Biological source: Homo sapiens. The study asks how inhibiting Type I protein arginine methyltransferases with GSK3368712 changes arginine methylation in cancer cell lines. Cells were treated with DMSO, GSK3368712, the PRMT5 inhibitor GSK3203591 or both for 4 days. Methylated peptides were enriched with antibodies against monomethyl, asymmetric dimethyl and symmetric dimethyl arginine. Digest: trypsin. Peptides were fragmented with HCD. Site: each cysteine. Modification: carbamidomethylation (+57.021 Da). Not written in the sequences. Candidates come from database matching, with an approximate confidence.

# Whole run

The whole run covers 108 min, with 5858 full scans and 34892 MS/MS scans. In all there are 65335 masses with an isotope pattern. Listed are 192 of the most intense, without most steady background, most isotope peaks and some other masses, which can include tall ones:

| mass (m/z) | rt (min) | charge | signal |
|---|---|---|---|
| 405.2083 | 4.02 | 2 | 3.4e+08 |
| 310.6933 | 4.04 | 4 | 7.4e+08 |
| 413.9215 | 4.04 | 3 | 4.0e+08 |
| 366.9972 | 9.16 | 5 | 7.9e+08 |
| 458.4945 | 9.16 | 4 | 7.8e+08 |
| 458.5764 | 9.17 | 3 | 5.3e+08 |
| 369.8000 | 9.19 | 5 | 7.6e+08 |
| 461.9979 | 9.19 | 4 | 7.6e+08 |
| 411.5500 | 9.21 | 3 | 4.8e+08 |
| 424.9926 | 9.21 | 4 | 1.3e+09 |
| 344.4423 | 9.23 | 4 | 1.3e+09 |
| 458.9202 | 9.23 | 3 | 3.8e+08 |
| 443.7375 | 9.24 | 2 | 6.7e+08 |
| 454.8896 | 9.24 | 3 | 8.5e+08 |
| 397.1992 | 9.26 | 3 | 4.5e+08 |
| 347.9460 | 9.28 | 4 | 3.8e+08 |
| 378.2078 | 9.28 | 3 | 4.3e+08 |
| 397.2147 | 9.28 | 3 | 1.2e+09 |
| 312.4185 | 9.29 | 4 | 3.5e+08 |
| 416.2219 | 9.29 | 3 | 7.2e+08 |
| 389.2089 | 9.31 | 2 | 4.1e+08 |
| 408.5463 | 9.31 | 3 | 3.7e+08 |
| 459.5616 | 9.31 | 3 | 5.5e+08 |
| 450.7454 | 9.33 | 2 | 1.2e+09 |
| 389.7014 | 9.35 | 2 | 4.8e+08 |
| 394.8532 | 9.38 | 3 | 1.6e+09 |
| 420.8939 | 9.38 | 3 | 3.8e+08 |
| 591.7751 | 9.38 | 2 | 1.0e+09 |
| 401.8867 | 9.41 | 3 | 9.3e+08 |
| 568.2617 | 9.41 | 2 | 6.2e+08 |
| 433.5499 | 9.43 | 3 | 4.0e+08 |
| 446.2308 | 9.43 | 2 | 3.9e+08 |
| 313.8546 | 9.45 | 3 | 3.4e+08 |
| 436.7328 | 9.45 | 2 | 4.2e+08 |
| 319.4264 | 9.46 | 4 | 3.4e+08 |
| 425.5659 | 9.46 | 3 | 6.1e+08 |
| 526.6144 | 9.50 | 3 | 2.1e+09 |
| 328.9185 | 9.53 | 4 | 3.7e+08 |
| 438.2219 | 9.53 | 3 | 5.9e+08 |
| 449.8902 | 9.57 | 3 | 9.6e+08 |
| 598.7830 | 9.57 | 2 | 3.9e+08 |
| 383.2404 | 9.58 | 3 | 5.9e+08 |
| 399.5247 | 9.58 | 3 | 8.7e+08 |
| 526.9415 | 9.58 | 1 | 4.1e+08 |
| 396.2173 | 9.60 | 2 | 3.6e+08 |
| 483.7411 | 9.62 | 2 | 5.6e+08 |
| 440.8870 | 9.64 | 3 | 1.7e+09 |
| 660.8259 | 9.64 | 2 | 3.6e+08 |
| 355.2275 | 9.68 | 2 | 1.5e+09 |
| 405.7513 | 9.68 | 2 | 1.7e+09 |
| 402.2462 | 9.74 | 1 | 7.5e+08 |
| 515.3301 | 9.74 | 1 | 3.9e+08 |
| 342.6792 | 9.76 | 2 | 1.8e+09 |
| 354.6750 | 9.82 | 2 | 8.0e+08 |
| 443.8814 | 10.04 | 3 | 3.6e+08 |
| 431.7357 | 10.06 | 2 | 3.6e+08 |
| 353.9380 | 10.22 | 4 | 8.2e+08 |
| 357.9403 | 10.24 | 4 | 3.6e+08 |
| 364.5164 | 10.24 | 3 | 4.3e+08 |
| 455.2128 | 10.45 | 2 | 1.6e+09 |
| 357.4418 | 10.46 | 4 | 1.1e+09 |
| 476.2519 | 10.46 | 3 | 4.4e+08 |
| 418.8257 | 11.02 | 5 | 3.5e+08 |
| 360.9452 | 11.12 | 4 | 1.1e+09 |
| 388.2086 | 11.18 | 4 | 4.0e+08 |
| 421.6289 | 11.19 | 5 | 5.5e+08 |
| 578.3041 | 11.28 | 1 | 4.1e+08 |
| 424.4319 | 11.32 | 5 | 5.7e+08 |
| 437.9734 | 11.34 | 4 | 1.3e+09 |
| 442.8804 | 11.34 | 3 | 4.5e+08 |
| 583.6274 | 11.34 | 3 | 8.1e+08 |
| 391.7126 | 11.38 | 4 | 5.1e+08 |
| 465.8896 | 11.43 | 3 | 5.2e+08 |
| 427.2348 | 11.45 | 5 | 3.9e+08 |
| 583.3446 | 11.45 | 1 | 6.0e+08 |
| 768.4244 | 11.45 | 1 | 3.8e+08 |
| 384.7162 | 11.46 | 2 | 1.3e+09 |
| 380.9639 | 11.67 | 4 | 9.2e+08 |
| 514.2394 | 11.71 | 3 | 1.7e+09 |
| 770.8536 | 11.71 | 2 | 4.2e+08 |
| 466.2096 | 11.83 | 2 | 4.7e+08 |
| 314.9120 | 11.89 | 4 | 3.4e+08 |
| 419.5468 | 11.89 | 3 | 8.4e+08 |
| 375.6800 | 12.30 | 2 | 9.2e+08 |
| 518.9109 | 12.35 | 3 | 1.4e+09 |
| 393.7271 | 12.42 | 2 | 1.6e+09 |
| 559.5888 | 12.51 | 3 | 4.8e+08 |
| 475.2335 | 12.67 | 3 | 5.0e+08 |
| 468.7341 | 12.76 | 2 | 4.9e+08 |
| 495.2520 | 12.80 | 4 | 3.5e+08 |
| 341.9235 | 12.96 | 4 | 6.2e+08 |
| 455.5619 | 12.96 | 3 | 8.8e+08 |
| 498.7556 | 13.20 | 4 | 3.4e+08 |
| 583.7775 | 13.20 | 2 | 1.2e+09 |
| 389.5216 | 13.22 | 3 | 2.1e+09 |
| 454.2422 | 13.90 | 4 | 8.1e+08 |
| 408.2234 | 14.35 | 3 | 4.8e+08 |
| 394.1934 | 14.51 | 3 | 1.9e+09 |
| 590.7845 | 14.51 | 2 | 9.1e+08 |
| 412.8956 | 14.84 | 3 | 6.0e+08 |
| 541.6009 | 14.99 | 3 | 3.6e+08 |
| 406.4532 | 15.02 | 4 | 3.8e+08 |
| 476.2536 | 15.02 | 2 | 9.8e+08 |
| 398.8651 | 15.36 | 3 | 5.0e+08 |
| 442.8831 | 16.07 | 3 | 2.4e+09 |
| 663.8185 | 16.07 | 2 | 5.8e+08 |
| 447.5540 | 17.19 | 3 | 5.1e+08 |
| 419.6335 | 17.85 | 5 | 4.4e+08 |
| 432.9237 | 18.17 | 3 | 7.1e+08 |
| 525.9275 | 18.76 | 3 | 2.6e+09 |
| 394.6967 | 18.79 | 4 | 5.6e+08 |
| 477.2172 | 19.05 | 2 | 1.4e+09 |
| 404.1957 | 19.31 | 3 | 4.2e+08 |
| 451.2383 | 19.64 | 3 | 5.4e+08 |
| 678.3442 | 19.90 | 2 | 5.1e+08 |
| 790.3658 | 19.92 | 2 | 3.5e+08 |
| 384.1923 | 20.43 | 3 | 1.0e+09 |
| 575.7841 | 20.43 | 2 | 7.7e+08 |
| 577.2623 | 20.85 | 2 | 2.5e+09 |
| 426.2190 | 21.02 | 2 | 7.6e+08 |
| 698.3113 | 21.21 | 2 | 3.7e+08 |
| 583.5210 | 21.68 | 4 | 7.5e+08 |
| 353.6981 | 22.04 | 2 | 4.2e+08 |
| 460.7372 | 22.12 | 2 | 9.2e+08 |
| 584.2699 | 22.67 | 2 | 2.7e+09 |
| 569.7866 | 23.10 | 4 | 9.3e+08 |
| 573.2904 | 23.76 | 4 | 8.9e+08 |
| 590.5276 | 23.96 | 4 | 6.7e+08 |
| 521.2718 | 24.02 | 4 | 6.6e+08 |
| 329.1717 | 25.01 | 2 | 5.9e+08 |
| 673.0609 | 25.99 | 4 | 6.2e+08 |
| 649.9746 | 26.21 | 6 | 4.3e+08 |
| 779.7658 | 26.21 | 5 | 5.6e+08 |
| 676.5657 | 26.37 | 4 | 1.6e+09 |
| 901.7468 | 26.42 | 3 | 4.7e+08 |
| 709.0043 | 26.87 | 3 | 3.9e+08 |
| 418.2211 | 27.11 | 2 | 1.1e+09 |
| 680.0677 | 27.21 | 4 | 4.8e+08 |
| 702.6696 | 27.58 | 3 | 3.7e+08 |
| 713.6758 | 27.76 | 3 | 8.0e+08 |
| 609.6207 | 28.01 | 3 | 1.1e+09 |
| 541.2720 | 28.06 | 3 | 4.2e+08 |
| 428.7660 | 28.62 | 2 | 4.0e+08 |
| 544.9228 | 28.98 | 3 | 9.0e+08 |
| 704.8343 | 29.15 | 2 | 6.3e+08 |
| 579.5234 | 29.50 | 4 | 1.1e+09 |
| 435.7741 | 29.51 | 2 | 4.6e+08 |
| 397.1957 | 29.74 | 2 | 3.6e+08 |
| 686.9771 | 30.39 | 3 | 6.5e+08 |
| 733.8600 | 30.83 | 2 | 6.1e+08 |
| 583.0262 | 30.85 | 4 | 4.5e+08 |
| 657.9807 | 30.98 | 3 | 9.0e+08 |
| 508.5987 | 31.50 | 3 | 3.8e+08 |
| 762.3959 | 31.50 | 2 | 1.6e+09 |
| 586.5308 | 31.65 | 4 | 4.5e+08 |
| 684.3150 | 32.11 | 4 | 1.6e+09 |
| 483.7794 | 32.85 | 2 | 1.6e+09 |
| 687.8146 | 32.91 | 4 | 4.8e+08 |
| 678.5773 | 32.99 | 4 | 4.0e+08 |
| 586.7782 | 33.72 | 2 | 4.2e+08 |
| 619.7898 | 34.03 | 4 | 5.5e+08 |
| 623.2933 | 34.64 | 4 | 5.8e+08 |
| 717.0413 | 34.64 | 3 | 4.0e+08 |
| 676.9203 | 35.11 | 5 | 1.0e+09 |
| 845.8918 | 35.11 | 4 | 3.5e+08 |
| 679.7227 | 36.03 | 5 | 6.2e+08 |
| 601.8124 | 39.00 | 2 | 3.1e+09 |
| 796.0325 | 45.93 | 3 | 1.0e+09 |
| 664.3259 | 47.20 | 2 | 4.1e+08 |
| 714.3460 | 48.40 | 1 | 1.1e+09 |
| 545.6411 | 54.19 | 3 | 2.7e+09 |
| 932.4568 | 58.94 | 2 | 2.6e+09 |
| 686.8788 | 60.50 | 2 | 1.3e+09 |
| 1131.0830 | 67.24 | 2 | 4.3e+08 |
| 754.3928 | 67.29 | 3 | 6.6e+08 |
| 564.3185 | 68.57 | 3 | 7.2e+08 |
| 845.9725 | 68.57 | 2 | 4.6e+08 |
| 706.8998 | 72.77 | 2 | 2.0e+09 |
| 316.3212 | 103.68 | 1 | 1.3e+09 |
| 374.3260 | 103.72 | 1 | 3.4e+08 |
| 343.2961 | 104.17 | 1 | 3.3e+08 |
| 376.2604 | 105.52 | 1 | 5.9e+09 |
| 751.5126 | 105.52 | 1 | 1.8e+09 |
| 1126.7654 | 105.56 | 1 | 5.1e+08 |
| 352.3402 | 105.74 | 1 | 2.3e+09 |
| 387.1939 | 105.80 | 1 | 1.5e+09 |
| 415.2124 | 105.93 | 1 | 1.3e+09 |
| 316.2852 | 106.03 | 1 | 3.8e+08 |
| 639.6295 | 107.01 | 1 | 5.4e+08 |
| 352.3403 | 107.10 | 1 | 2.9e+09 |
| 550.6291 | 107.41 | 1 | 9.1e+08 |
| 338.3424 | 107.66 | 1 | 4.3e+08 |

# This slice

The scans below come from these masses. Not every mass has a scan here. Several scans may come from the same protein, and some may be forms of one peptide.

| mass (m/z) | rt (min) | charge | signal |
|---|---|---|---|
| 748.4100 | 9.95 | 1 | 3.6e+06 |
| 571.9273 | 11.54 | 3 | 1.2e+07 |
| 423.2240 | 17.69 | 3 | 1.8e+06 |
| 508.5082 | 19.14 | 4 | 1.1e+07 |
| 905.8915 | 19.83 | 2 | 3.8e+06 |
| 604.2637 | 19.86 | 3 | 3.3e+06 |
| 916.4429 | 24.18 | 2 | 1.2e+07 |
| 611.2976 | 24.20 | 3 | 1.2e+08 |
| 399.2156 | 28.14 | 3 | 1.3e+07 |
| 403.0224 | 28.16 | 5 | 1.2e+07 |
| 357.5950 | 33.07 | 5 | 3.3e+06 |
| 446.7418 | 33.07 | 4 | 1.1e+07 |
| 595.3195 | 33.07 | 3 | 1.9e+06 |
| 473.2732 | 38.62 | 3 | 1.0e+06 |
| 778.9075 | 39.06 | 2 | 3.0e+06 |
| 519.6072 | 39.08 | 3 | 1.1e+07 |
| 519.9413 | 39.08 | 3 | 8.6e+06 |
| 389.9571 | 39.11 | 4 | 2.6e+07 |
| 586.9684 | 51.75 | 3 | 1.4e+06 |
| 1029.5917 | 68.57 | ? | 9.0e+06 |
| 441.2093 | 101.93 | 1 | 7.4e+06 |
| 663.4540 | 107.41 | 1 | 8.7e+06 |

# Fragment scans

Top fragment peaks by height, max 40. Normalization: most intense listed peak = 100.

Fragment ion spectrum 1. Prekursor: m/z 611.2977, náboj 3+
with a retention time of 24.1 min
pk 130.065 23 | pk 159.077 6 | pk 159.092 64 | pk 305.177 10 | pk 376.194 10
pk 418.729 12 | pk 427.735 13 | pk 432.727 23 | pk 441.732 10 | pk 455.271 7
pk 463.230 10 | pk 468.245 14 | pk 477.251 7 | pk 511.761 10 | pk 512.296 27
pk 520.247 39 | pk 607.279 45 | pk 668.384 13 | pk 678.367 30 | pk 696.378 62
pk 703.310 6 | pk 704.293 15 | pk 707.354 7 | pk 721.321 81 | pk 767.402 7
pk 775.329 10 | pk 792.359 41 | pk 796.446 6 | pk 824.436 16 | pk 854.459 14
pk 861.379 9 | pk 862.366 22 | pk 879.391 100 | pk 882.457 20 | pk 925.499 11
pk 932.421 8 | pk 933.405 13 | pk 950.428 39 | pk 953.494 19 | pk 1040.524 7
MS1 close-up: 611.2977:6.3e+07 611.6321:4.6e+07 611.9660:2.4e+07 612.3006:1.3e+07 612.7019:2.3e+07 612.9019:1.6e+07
Labelled peaks: 159.077 internal AS, 159.092 imm(W), 305.177 b7++, 376.194 y4, 432.727 b9-H2O++, 441.732 b9++, 455.271 b5, 463.230 y5, 468.245 b10-H2O++, 477.251 b10++, 511.761 b11-H2O++, 512.296 b6, 520.247 y6, 607.279 y7, 668.384 a8, 678.367 b8-H2O, 696.378 b8, 703.310 y8-H2O, 704.293 y8-NH3, 721.321 y8, 775.329 y9-NH3, 792.359 y9, 854.459 a9, 861.379 y10-H2O, 862.366 y10-NH3, 879.391 y10, 882.457 b9, 925.499 a10, 932.421 y11-H2O, 933.405 y11-NH3, 950.428 y11, 953.494 b10, 1040.524 b11
Assignment: GR(+14.02)GGLGPSWASANSGSGGSR (99%)

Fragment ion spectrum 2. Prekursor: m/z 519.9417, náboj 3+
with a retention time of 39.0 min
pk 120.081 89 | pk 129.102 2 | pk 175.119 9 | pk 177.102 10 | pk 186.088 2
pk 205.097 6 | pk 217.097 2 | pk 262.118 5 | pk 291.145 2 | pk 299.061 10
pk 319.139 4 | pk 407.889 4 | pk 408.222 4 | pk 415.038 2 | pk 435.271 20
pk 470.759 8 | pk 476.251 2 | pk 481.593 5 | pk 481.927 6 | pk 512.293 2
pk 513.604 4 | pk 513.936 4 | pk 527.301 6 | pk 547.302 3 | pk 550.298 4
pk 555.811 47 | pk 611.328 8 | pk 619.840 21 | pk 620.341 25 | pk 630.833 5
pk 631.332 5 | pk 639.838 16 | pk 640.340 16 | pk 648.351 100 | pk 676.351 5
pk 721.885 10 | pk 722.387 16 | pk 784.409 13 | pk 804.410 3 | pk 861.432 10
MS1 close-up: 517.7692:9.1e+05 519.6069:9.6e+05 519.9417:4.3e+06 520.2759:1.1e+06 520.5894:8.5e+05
Labelled peaks: 120.081 imm(F), 175.119 y1, 177.102 internal GF-CO, 186.088 internal GQ, 205.097 internal GF, 262.118 b3, 291.145 a4, 319.139 b4, 435.271 y3, 470.759 y7++, 481.593 y12+++, 481.927 y12+++ M+1, 513.604 parent-H2O+++, 513.936 parent-NH3+++, 527.301 y8++, 547.302 y9-NH3++, 550.298 y4, 555.811 y9++, 611.328 y10-NH3++, 619.840 y10++, 620.341 y10++ M+1, 639.838 y11-NH3++, 640.340 y11-NH3++ M+1, 648.351 y11++, 721.885 y12++, 722.387 y12++ M+1, 784.409 y6
Assignment: GGFGQGIRPHDIFR isolated at M+1 (99%)

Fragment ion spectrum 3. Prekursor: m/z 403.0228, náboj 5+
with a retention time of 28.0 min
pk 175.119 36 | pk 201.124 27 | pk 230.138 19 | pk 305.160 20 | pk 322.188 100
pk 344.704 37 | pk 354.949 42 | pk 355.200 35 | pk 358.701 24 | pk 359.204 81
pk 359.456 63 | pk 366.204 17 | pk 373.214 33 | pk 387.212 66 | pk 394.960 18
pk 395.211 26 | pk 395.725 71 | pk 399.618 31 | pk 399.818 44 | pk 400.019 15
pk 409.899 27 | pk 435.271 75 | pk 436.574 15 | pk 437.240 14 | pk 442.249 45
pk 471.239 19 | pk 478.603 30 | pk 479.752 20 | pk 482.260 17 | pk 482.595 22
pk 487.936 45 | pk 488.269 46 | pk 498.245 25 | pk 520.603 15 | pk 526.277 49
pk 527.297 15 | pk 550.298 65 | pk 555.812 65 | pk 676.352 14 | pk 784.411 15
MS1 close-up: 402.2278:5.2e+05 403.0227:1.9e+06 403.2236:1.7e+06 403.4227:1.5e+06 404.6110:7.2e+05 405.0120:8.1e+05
Labelled peaks: 175.119 y1, 305.160 y2-NH3, 322.188 y2, 358.701 b7++, 387.212 b8++, 399.618 parent-NH3^5, 399.818 parent-NH3^5 M+1, 400.019 parent-NH3^5 M+2, 409.899 b12+++, 435.271 y3, 442.249 b13+++, 471.239 b10-NH3++, 479.752 b10++, 487.936 b14+++, 488.269 b14+++ M+1, 526.277 b15+++, 527.297 y8++, 550.298 y4, 555.812 y9++, 784.411 y6
Assignment: GR(+14.02)GR(+14.02)GGFGQGIRPHDIFR (80%); alternatively something unlisted (20%)

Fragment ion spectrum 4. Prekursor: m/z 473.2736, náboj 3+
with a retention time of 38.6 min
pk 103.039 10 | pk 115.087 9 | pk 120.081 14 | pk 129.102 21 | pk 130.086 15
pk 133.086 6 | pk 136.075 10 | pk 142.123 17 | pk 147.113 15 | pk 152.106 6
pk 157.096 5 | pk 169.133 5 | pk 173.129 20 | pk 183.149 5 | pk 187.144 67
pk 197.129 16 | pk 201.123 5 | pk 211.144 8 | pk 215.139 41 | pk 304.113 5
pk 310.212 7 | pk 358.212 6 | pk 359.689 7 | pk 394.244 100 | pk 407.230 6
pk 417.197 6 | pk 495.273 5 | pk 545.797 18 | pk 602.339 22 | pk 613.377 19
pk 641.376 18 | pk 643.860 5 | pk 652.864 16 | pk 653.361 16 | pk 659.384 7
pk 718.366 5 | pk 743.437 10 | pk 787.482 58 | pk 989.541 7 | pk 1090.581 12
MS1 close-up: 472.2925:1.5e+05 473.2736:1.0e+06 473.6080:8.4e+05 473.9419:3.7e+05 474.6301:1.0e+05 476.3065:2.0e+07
Labelled peaks: 129.102 y1-H2O, 130.086 y1-NH3, 136.075 imm(Y), 147.113 y1, 183.149 internal LP-CO, 187.144 a2, 197.129 b2-H2O, 211.144 internal LP, 215.139 b2, 304.113 internal TSD, 310.212 b3-H2O, 394.244 y6++, 407.230 y3, 417.197 internal LTSD, 495.273 y8++, 545.797 y9++, 602.339 y10++, 641.376 internal PR(+14.02)LPY, 643.860 y11-H2O++, 652.864 y11++, 653.361 y11++ M+1, 787.482 y6, 989.541 y8, 1090.581 y9
Assignment: ITLTSDPR(+14.02)LPYK (99%)

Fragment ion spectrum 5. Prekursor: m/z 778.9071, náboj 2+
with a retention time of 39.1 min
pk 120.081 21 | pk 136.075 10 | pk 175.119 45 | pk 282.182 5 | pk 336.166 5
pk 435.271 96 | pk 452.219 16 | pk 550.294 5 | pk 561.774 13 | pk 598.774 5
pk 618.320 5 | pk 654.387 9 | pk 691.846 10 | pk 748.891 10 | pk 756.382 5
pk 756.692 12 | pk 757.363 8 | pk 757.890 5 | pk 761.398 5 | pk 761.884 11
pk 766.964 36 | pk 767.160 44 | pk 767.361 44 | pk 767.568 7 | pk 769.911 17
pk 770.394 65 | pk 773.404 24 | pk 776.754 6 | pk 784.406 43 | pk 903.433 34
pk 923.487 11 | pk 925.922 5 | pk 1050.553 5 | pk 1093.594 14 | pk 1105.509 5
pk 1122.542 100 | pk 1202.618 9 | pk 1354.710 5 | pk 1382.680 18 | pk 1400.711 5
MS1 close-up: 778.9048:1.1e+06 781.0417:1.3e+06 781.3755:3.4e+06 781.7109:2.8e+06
Labelled peaks: 120.081 imm(F), 175.119 y1, 435.271 y3, 550.294 y4, 561.774 b11++, 618.320 b12++, 691.846 b13++, 756.382 b8-NH3, 769.911 parent-H2O++, 770.394 parent-NH3++, 773.404 b8, 784.406 y6, 923.487 y7-NH3, 1093.594 y9-NH3, 1105.509 b11-NH3, 1122.542 b11, 1382.680 b13
Assignment: GGFGQGIRPHDIFR (90%)

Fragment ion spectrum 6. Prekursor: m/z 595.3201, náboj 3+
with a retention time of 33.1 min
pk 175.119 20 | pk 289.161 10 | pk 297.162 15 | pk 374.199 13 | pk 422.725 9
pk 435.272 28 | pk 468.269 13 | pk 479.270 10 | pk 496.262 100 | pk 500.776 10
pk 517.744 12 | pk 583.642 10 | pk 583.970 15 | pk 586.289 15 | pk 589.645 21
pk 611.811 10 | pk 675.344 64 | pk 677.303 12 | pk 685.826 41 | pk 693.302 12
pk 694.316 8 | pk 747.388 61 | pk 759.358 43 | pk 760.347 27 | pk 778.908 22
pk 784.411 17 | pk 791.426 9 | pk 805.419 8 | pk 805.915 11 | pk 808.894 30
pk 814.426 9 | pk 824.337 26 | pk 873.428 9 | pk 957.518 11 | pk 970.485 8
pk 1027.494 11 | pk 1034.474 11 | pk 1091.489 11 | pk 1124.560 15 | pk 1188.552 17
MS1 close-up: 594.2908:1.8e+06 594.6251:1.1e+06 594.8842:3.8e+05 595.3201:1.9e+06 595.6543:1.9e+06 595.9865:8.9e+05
Against scan 5, this peptide measures about 227.14 Da heavier. Recurring here: that scan's y1, y3 and y6. Moved by the same mass, divided by the ion's charge: scan 5's b11++ to 675.344 (b13++ here), b13++ to 805.419 (b15++ here).
Labelled peaks: 175.119 y1, 422.725 b9++, 435.272 y3, 500.776 b10++, 589.645 parent-NH3+++, 675.344 b13++, 778.908 y14++, 784.411 y6, 805.419 b15++, 805.915 b15++ M+1
Assignment: GR(+14.02)GGFGQGIRPHDIFR (90%)

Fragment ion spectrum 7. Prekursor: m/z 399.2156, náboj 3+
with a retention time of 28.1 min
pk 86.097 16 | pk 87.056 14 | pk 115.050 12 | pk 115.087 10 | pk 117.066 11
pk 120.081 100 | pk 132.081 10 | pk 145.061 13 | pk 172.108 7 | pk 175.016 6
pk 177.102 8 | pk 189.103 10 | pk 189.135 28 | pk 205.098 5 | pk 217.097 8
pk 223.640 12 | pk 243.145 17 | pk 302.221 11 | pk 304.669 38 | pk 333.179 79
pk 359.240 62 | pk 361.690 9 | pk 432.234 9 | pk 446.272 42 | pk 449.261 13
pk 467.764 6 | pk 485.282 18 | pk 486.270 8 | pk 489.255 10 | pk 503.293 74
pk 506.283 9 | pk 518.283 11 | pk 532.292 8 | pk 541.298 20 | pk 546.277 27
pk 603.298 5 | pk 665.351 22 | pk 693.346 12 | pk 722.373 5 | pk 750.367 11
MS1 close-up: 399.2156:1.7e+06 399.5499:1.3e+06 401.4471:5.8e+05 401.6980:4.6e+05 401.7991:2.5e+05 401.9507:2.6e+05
Labelled peaks: 86.097 imm(L/I), 87.056 a2, 115.050 b2, 117.066 internal GS-CO, 120.081 imm(F), 145.061 internal GS, 172.108 y1-NH3, 177.102 internal GF-CO, 189.135 y1, 205.098 internal GF, 223.640 y4++, 243.145 y5-H2O++, 302.221 y2, 359.240 y3, 432.234 b4, 446.272 y4, 467.764 y9++, 485.282 y5-H2O, 486.270 y5-NH3, 489.255 b5, 503.293 y5, 518.283 a6, 532.292 y10-H2O++, 541.298 y10++, 546.277 b6, 665.351 a7, 693.346 b7, 722.373 a8, 750.367 b8
Assignment: GGFR(+14.02)GGFGSGIR(+14.02) (90%)

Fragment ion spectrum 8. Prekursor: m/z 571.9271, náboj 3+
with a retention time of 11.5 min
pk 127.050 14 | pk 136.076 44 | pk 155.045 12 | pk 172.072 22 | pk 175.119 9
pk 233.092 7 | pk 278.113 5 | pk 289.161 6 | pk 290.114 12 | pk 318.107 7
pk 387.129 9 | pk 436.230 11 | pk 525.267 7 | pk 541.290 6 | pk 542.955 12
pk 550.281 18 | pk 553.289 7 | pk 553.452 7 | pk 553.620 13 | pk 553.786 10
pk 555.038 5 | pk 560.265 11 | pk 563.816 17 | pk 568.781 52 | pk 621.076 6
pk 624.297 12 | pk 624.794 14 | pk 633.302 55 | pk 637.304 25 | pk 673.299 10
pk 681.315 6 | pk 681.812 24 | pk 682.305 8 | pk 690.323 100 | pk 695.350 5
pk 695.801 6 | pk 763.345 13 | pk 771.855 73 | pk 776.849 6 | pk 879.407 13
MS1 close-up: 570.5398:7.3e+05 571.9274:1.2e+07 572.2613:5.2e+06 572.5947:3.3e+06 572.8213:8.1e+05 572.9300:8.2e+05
Labelled peaks: 136.076 imm(Y), 155.045 b2-NH3, 172.072 b2, 175.119 y1, 278.113 internal NY, 289.161 y2, 318.107 b3-NH3, 436.230 y3, 525.267 y9++, 560.265 y10-NH3++, 568.781 y10++, 624.297 y11-H2O++, 624.794 y11-NH3++, 633.302 y11++, 637.304 y5, 681.315 y12-H2O++, 681.812 y12-NH3++, 690.323 y12++, 763.345 y13-NH3++, 771.855 y13++, 879.407 y8
Assignment: GNYNESR(+14.02)GGQSNFNR (99%)

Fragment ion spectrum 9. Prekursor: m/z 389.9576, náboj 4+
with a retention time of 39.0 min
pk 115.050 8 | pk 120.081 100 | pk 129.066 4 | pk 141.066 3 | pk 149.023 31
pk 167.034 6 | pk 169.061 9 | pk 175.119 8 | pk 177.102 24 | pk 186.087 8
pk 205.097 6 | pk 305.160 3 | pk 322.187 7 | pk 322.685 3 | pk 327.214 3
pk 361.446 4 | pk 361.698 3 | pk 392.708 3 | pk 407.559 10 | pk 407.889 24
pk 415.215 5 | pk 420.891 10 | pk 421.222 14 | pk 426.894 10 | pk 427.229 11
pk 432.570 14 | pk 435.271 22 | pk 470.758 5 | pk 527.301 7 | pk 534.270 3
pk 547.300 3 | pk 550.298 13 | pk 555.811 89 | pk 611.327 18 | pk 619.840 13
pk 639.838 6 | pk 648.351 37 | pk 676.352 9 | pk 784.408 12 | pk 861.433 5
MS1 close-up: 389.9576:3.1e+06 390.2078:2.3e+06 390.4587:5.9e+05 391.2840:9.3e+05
Same neutral mass as scan 5, at another charge and at about the same time. Shared peaks include scan 5's y1, y3, y4 and y6.
Labelled peaks: 115.050 b2, 120.081 imm(F), 175.119 y1, 177.102 internal GF-CO, 186.087 internal GQ, 205.097 internal GF, 305.160 y2-NH3, 322.187 y2, 327.214 internal GIR, 361.446 y12++++, 361.698 y12++++ M+1, 392.708 y6++, 432.570 y11+++, 435.271 y3, 470.758 y7++, 527.301 y8++, 547.300 y9-NH3++, 550.298 y4, 555.811 y9++, 611.327 y10-NH3++, 619.840 y10++, 639.838 y11-NH3++, 648.351 y11++, 784.408 y6
Assignment: GGFGQGIRPHDIFR (99%)

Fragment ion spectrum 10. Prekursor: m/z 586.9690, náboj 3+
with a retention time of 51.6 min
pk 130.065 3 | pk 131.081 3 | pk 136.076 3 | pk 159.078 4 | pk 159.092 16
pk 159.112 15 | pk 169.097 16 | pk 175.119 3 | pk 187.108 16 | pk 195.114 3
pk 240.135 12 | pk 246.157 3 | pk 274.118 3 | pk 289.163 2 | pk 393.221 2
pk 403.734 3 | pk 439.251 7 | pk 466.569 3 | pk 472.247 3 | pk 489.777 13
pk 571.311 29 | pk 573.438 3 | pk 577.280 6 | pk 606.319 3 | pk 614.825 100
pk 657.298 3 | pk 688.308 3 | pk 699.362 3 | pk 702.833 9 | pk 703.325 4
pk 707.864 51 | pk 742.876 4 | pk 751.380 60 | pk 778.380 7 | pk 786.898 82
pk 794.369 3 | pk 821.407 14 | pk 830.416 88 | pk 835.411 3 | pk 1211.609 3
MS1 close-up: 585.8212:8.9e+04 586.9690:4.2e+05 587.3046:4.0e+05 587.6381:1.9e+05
Labelled peaks: 131.081 internal SA-CO, 136.076 imm(Y), 159.078 internal SA, 159.092 imm(W), 159.112 a2, 169.097 b2-H2O, 175.119 y1, 187.108 b2, 240.135 b3-H2O, 274.118 internal SW, 289.163 y3, 403.734 y7++, 439.251 y8++, 489.777 y9++, 571.311 y10++, 614.825 y11++, 707.864 y12++, 751.380 y13++, 778.380 y14-NH3++, 786.898 y14++, 821.407 y15-H2O++, 830.416 y15++, 1211.609 y11-NH3
Assignment: VSASWSYTAFVTR(+14.02)GGR (99%)

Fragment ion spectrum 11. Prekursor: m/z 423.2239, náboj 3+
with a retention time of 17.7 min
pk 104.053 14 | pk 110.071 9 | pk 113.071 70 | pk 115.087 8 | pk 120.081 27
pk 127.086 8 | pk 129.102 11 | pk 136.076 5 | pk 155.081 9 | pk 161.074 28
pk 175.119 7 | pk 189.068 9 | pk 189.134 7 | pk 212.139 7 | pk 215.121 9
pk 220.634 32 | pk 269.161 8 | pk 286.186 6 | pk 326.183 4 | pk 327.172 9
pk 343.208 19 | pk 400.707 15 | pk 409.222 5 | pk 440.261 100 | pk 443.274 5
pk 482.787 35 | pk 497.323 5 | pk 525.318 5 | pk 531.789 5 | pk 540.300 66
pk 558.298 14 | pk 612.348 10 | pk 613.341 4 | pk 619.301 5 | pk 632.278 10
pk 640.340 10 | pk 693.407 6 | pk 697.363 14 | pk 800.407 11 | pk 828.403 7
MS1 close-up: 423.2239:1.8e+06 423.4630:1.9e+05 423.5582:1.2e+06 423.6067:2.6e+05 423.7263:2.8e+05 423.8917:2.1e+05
Labelled peaks: 104.053 imm(M), 127.086 internal GP-CO, 155.081 internal GP, 161.074 a2, 189.068 b2, 189.134 y1, 220.634 y4++, 269.161 y2-NH3, 286.186 y2, 326.183 y3-NH3, 343.208 y3, 440.261 y4, 482.787 y9++, 531.789 y10-NH3++, 540.300 y10++, 632.278 b6, 693.407 y7, 800.407 a8, 828.403 b8
Assignment: GMDTR(+14.02)GPVPGPR(+14.02) (85%); alternatively something unlisted (15%)

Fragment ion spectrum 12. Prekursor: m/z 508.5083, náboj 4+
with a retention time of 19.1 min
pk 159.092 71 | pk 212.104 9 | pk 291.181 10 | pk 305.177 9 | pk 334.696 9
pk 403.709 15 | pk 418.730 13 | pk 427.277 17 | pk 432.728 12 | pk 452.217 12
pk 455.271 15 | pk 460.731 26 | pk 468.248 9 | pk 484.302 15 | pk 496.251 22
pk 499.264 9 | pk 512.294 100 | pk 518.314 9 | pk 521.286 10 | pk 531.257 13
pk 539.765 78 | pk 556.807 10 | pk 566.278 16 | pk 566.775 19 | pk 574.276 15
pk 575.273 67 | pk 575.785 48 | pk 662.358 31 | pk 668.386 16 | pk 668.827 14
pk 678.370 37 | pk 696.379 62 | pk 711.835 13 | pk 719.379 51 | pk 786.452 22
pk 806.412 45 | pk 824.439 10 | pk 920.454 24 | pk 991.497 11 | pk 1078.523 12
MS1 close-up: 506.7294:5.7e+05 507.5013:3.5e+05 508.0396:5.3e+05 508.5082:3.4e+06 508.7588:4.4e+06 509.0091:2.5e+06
Compared with scan 1, the neutral mass is about 199.13 Da heavier. The peaks in common include that scan's b5, b6, b7++ and b8. Shifted by that mass: that scan's y5 to 662.358 (y7 here), y6 to 719.379 (y8 here), y7 to 806.412 (y9 here), y8 to 920.454 (y10 here), y9 to 991.497 (y11 here).
Labelled peaks: 159.092 imm(W), 305.177 b7++, 403.709 y9++, 427.277 a5, 432.728 b9-H2O++, 452.217 y10-NH3++, 455.271 b5, 460.731 y10++, 468.248 b10-H2O++, 484.302 a6, 496.251 y11++, 512.294 b6, 531.257 y12-NH3++, 539.765 y12++, 566.278 y13-H2O++, 566.775 y13-NH3++, 662.358 y7, 668.386 a8, 678.370 b8-H2O, 696.379 b8, 711.835 y15++, 719.379 y8, 806.412 y9, 920.454 y10, 991.497 y11, 1078.523 y12
Assignment: GR(+14.02)GGLGPSWASANSGSGGSR(+14.02)GK (80%); alternatively something unlisted (20%)

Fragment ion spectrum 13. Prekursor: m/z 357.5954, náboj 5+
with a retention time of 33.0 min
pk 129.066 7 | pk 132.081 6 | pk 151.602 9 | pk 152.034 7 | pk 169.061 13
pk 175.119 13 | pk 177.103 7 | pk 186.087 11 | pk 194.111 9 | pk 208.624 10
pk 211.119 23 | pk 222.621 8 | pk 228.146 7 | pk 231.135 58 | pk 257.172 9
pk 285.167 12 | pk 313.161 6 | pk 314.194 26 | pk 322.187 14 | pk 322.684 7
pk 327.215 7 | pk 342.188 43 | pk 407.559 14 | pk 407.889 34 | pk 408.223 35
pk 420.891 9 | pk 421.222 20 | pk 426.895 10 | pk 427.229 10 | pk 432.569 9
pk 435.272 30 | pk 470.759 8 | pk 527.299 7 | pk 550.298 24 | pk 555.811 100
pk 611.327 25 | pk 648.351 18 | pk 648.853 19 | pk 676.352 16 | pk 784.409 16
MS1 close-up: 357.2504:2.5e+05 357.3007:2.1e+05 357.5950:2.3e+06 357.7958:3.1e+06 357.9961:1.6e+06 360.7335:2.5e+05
The same neutral mass as scan 6, at another charge and at about the same time. The peaks in common include that scan's y1, y3 and y6.
Labelled peaks: 175.119 y1, 186.087 internal GQ, 211.119 b2-NH3, 228.146 b2, 257.172 a3, 285.167 b3, 314.194 a4, 322.187 y2, 327.215 internal GIR, 342.188 b4, 432.569 y11+++, 435.272 y3, 470.759 y7++, 527.299 y8++, 550.298 y4, 555.811 y9++, 611.327 y10-NH3++, 648.351 y11++, 648.853 y11++ M+1, 784.409 y6
Assignment: GR(+14.02)GGFGQGIRPHDIFR (99%)

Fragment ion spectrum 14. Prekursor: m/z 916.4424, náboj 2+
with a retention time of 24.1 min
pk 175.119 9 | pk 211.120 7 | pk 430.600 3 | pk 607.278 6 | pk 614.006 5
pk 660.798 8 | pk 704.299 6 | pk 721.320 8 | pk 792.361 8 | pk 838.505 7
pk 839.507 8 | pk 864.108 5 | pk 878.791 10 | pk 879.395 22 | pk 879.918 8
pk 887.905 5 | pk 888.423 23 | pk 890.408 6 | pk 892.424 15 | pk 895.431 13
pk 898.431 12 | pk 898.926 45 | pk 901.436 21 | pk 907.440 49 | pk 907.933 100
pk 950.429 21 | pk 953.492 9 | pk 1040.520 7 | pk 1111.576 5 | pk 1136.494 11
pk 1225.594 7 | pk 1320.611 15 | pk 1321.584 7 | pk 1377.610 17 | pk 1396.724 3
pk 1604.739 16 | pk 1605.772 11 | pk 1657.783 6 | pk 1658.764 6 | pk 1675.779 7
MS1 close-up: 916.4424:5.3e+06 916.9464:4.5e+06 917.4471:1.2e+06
Same neutral mass as scan 1, at another charge and at about the same time. The peaks in common include scan 1's b10, b11, y7, y8, y9, y10 and y11.
Labelled peaks: 175.119 y1, 211.120 b2-NH3, 607.278 y7, 660.798 y14++, 704.299 y8-NH3, 721.320 y8, 792.361 y9, 879.395 y10, 907.440 parent-H2O++, 907.933 parent-NH3++, 950.429 y11, 953.492 b10, 1040.520 b11, 1111.576 b12, 1136.494 y12, 1225.594 b13, 1320.611 y14, 1377.610 y15, 1604.739 y18, 1657.783 b19
Assignment: GR(+14.02)GGLGPSWASANSGSGGSR (99%)

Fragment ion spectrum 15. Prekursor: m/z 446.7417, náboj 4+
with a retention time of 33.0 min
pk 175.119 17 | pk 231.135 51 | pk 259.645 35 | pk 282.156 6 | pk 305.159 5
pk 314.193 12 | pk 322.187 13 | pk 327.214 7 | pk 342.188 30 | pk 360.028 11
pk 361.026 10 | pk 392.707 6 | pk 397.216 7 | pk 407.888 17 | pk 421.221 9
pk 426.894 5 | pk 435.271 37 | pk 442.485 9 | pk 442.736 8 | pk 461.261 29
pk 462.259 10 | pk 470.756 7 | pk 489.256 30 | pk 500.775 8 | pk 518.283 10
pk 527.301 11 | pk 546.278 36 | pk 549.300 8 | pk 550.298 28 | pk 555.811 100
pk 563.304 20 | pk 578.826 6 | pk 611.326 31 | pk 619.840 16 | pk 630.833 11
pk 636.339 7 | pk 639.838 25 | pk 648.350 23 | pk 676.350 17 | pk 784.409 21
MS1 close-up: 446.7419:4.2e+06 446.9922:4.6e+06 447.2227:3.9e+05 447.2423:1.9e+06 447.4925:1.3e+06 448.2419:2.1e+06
Same neutral mass as scan 6, at another charge and at about the same time. The peaks in common include that scan's b10++, y1, y3 and y6.
Labelled peaks: 175.119 y1, 305.159 y2-NH3, 314.193 a4, 322.187 y2, 327.214 internal GIR, 342.188 b4, 392.707 y6++, 435.271 y3, 442.485 parent-NH3++++, 442.736 parent-NH3++++ M+1, 461.261 a5, 470.756 y7++, 489.256 b5, 500.775 b10++, 518.283 a6, 527.301 y8++, 546.278 b6, 549.300 b11++, 550.298 y4, 555.811 y9++, 611.326 y10-NH3++, 619.840 y10++, 639.838 y11-NH3++, 648.350 y11++, 784.409 y6
Assignment: GR(+14.02)GGFGQGIRPHDIFR (99%)

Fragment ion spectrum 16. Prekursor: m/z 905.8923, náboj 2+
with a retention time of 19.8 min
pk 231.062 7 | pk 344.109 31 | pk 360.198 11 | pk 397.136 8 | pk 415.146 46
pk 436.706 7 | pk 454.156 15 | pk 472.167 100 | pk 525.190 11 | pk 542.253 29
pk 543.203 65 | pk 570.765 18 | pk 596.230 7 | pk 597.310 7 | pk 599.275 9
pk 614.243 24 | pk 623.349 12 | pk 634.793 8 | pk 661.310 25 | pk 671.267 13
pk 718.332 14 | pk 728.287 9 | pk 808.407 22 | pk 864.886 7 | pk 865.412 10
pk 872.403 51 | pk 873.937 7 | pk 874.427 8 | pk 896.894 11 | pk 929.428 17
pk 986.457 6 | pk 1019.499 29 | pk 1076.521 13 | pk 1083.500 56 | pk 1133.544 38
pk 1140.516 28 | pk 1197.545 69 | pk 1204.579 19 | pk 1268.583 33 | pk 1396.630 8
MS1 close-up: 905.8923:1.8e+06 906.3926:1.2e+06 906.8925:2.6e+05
Labelled peaks: 231.062 internal DD, 344.109 b3, 360.198 y3, 397.136 b4-H2O, 415.146 b4, 454.156 b5-H2O, 472.167 b5, 525.190 b6-H2O, 542.253 y12++, 543.203 b6, 570.765 y13++, 596.230 b7-H2O, 597.310 y6-CH4SO, 599.275 y14++, 614.243 b7, 634.793 y15++, 661.310 y6, 671.267 b8, 718.332 y7, 728.287 b9, 808.407 y9-CH4SO, 872.403 y9, 896.894 parent-H2O++, 929.428 y10, 986.457 y11, 1019.499 y12-CH4SO, 1076.521 y13-CH4SO, 1083.500 y12, 1133.544 y14-CH4SO, 1140.516 y13, 1197.545 y14, 1204.579 y15-CH4SO, 1268.583 y15, 1396.630 y17
Assignment: (+42.01)-ADDAGAAGGPGGPGGPGM(+15.99)GNR(+14.02) (98%)

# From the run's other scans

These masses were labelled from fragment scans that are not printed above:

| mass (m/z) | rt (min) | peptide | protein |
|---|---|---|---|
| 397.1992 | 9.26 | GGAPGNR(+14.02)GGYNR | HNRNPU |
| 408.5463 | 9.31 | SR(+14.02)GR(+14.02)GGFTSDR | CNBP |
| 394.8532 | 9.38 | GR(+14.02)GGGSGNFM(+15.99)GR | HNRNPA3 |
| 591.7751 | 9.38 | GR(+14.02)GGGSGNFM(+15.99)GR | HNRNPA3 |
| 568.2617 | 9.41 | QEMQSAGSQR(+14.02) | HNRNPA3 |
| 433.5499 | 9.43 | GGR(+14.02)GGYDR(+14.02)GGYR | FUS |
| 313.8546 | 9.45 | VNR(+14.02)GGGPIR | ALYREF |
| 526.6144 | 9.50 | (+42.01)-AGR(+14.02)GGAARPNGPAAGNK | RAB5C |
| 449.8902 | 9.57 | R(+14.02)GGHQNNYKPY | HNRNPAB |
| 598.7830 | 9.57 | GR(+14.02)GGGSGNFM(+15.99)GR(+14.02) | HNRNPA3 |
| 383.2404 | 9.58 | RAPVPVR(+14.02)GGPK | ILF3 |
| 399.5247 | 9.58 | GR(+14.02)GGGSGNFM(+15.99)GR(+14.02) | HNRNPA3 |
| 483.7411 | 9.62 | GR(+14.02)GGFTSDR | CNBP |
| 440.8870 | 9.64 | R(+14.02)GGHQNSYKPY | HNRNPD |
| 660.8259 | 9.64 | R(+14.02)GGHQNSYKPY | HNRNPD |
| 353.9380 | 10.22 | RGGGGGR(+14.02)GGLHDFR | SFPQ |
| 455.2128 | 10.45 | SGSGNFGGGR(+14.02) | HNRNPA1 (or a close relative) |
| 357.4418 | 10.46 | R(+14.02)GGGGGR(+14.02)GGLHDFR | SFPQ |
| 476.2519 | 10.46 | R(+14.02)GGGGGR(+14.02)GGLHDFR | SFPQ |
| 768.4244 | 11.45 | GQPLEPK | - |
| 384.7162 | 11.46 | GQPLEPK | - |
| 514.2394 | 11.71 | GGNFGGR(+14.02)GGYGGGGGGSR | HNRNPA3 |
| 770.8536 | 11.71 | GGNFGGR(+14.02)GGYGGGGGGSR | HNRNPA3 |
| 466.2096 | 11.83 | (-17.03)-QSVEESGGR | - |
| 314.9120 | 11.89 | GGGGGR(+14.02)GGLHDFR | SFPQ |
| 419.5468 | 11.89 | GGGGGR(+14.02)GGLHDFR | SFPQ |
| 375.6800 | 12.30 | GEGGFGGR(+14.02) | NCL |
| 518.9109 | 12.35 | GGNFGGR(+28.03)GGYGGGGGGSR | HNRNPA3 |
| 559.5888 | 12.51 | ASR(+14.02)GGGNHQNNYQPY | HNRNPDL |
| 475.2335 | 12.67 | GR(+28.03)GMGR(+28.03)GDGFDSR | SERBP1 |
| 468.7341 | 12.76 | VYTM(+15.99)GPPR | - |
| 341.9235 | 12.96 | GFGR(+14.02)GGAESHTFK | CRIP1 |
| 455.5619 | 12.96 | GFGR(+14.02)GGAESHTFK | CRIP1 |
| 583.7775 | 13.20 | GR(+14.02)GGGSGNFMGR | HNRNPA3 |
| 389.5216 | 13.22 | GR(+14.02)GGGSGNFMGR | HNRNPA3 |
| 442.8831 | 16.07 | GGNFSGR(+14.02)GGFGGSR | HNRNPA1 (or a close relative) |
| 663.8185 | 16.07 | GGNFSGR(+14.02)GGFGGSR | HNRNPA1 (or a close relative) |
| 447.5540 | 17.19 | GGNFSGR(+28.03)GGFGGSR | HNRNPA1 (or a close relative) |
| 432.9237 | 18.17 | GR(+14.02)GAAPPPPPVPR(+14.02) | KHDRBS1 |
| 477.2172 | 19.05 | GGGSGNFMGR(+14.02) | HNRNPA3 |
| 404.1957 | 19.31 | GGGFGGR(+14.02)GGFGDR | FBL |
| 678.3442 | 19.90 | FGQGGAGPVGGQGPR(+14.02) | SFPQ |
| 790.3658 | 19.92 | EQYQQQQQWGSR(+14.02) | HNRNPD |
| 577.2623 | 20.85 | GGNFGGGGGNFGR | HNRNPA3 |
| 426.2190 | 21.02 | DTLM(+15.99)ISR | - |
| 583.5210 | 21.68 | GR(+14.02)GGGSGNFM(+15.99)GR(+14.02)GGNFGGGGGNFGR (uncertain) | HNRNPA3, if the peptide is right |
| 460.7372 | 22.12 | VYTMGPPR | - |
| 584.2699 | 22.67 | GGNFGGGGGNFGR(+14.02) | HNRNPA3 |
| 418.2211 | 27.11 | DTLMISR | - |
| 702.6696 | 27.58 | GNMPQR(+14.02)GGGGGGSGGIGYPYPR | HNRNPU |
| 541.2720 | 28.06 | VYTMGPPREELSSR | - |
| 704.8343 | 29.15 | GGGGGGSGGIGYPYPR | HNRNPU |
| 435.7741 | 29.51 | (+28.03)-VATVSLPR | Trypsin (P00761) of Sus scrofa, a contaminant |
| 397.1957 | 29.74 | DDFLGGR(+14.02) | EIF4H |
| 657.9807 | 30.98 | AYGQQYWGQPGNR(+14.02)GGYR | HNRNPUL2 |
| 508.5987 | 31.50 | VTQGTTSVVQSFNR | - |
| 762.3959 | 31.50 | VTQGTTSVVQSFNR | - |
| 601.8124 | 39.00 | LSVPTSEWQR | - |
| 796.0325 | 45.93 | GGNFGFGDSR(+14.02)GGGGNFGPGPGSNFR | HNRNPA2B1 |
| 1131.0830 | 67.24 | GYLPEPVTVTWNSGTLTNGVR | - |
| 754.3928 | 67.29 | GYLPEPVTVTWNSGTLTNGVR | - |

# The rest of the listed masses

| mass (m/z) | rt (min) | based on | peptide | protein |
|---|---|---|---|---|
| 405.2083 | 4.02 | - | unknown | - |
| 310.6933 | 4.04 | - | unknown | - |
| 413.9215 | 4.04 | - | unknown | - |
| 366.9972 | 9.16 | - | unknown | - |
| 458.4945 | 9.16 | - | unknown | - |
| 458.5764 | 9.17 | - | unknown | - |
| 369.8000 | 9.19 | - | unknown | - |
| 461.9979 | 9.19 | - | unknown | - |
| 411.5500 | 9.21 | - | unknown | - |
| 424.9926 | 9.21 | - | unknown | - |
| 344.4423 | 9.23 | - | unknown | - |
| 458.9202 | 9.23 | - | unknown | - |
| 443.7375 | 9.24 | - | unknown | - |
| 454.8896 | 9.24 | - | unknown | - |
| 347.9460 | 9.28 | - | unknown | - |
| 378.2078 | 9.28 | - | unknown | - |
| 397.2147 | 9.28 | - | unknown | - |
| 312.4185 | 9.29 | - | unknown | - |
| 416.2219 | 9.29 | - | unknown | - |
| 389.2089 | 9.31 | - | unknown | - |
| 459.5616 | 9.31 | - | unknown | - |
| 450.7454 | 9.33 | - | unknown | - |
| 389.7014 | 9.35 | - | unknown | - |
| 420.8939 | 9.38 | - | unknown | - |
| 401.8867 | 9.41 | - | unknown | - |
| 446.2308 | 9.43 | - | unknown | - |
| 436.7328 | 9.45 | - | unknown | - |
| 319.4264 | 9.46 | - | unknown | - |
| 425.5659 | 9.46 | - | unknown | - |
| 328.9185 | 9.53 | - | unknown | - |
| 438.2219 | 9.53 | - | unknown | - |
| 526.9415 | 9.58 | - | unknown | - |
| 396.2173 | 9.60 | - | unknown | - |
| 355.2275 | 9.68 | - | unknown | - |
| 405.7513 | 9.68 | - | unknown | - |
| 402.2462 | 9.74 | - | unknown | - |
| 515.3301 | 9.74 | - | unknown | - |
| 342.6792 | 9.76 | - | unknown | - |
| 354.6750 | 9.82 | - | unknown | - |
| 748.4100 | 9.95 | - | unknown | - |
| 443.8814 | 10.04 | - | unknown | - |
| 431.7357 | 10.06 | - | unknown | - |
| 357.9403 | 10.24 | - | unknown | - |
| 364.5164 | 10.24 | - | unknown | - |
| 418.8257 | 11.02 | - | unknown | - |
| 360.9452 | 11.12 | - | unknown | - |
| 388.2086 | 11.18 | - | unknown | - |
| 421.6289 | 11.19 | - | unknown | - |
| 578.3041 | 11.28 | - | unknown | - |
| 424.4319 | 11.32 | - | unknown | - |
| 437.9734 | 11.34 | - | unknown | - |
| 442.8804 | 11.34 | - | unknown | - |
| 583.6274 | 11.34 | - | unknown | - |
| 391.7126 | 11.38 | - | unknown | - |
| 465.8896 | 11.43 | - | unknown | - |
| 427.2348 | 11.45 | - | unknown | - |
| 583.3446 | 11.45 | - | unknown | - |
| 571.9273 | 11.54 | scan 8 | GNYNESR(+14.02)GGQSNFNR | VIRMA |
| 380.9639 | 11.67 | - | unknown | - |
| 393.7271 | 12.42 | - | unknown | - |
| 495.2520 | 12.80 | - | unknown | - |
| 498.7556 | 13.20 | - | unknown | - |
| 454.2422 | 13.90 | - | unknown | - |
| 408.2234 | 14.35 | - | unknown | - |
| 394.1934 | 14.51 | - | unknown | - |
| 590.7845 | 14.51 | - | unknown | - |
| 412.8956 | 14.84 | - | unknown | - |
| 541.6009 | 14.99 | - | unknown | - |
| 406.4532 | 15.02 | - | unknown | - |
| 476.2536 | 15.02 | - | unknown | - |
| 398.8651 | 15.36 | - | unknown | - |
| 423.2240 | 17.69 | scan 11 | GMDTR(+14.02)GPVPGPR(+14.02) | CSTF2 |
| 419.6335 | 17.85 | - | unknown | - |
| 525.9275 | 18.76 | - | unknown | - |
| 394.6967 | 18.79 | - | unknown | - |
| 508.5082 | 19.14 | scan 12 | GR(+14.02)GGLGPSWASANSGSGGSR(+14.02)GK (uncertain) | VIRMA, if the peptide is right |
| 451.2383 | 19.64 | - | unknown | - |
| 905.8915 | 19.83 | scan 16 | (+42.01)-ADDAGAAGGPGGPGGPGM(+15.99)GNR(+14.02) | RPS2 |
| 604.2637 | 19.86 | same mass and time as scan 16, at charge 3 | (+42.01)-ADDAGAAGGPGGPGGPGM(+15.99)GNR(+14.02) | RPS2 |
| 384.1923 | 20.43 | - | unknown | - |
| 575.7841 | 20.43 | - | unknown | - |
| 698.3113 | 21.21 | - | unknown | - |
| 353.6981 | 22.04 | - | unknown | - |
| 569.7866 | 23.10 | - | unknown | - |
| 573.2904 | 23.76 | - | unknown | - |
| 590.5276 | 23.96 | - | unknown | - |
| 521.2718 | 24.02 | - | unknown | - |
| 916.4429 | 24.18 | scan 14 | GR(+14.02)GGLGPSWASANSGSGGSR | VIRMA |
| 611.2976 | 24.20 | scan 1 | GR(+14.02)GGLGPSWASANSGSGGSR | VIRMA |
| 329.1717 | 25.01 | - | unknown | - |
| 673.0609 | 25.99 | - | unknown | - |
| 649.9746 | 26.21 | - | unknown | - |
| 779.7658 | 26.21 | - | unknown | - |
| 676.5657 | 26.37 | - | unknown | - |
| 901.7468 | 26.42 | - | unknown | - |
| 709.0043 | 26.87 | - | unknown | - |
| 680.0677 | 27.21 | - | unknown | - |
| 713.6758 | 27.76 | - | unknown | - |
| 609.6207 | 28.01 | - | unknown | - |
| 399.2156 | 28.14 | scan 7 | GGFR(+14.02)GGFGSGIR(+14.02) | RPS2 |
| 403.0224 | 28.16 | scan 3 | GR(+14.02)GR(+14.02)GGFGQGIRPHDIFR (uncertain) | VIRMA, if the peptide is right |
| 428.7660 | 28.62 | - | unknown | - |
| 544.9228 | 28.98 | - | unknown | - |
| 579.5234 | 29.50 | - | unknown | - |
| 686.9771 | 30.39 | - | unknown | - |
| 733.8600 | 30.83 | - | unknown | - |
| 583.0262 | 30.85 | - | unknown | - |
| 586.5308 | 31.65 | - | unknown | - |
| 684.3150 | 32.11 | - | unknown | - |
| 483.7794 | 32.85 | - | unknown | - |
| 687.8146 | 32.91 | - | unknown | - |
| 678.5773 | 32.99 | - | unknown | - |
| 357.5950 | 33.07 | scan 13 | GR(+14.02)GGFGQGIRPHDIFR | VIRMA |
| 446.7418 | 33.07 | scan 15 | GR(+14.02)GGFGQGIRPHDIFR | VIRMA |
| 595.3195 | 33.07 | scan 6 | GR(+14.02)GGFGQGIRPHDIFR | VIRMA |
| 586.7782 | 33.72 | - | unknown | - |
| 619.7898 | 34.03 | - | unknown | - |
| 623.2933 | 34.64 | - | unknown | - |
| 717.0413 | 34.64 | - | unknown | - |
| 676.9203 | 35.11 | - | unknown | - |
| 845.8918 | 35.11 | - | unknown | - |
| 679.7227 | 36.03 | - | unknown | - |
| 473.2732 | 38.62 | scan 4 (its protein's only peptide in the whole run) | ITLTSDPR(+14.02)LPYK | UFM1 (rests on one peptide) |
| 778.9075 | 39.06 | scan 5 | GGFGQGIRPHDIFR | VIRMA |
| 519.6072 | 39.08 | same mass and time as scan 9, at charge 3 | GGFGQGIRPHDIFR | VIRMA |
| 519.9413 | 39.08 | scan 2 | GGFGQGIRPHDIFR isolated at M+1 | VIRMA |
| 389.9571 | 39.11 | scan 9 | GGFGQGIRPHDIFR | VIRMA |
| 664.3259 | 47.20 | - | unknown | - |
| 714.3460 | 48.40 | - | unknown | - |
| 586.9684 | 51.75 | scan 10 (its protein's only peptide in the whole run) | VSASWSYTAFVTR(+14.02)GGR | RCCD1 (rests on one peptide) |
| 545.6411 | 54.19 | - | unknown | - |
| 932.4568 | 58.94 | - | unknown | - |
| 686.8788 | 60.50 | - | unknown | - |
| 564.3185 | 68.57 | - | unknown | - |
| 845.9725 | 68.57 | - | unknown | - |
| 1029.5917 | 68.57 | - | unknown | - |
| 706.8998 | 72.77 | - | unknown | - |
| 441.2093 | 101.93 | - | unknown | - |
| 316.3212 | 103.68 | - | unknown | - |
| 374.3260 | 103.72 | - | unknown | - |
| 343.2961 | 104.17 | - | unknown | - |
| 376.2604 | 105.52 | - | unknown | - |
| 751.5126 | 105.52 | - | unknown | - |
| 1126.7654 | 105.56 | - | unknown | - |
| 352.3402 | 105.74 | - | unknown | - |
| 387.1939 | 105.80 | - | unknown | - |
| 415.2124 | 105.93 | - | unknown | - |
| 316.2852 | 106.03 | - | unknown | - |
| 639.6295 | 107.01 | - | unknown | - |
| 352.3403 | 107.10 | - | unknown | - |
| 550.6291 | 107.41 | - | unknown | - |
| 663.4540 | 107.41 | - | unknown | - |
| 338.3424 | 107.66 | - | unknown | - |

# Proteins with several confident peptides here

- Scans 1, 2, 5, 6, 8, 9, 13, 14 and 15: 4 peptides of Protein virilizer homolog (VIRMA, Q69YN4). These scans cover residues 1625-1640, 1735-1749 and 1774-1793 of its 1812 residues. Scans 3 and 12 may belong here too.
- Scans 7 and 16: 2 peptides of Small ribosomal subunit protein uS5 (RPS2, P15880). These scans cover residues 2-34 of its 293 residues.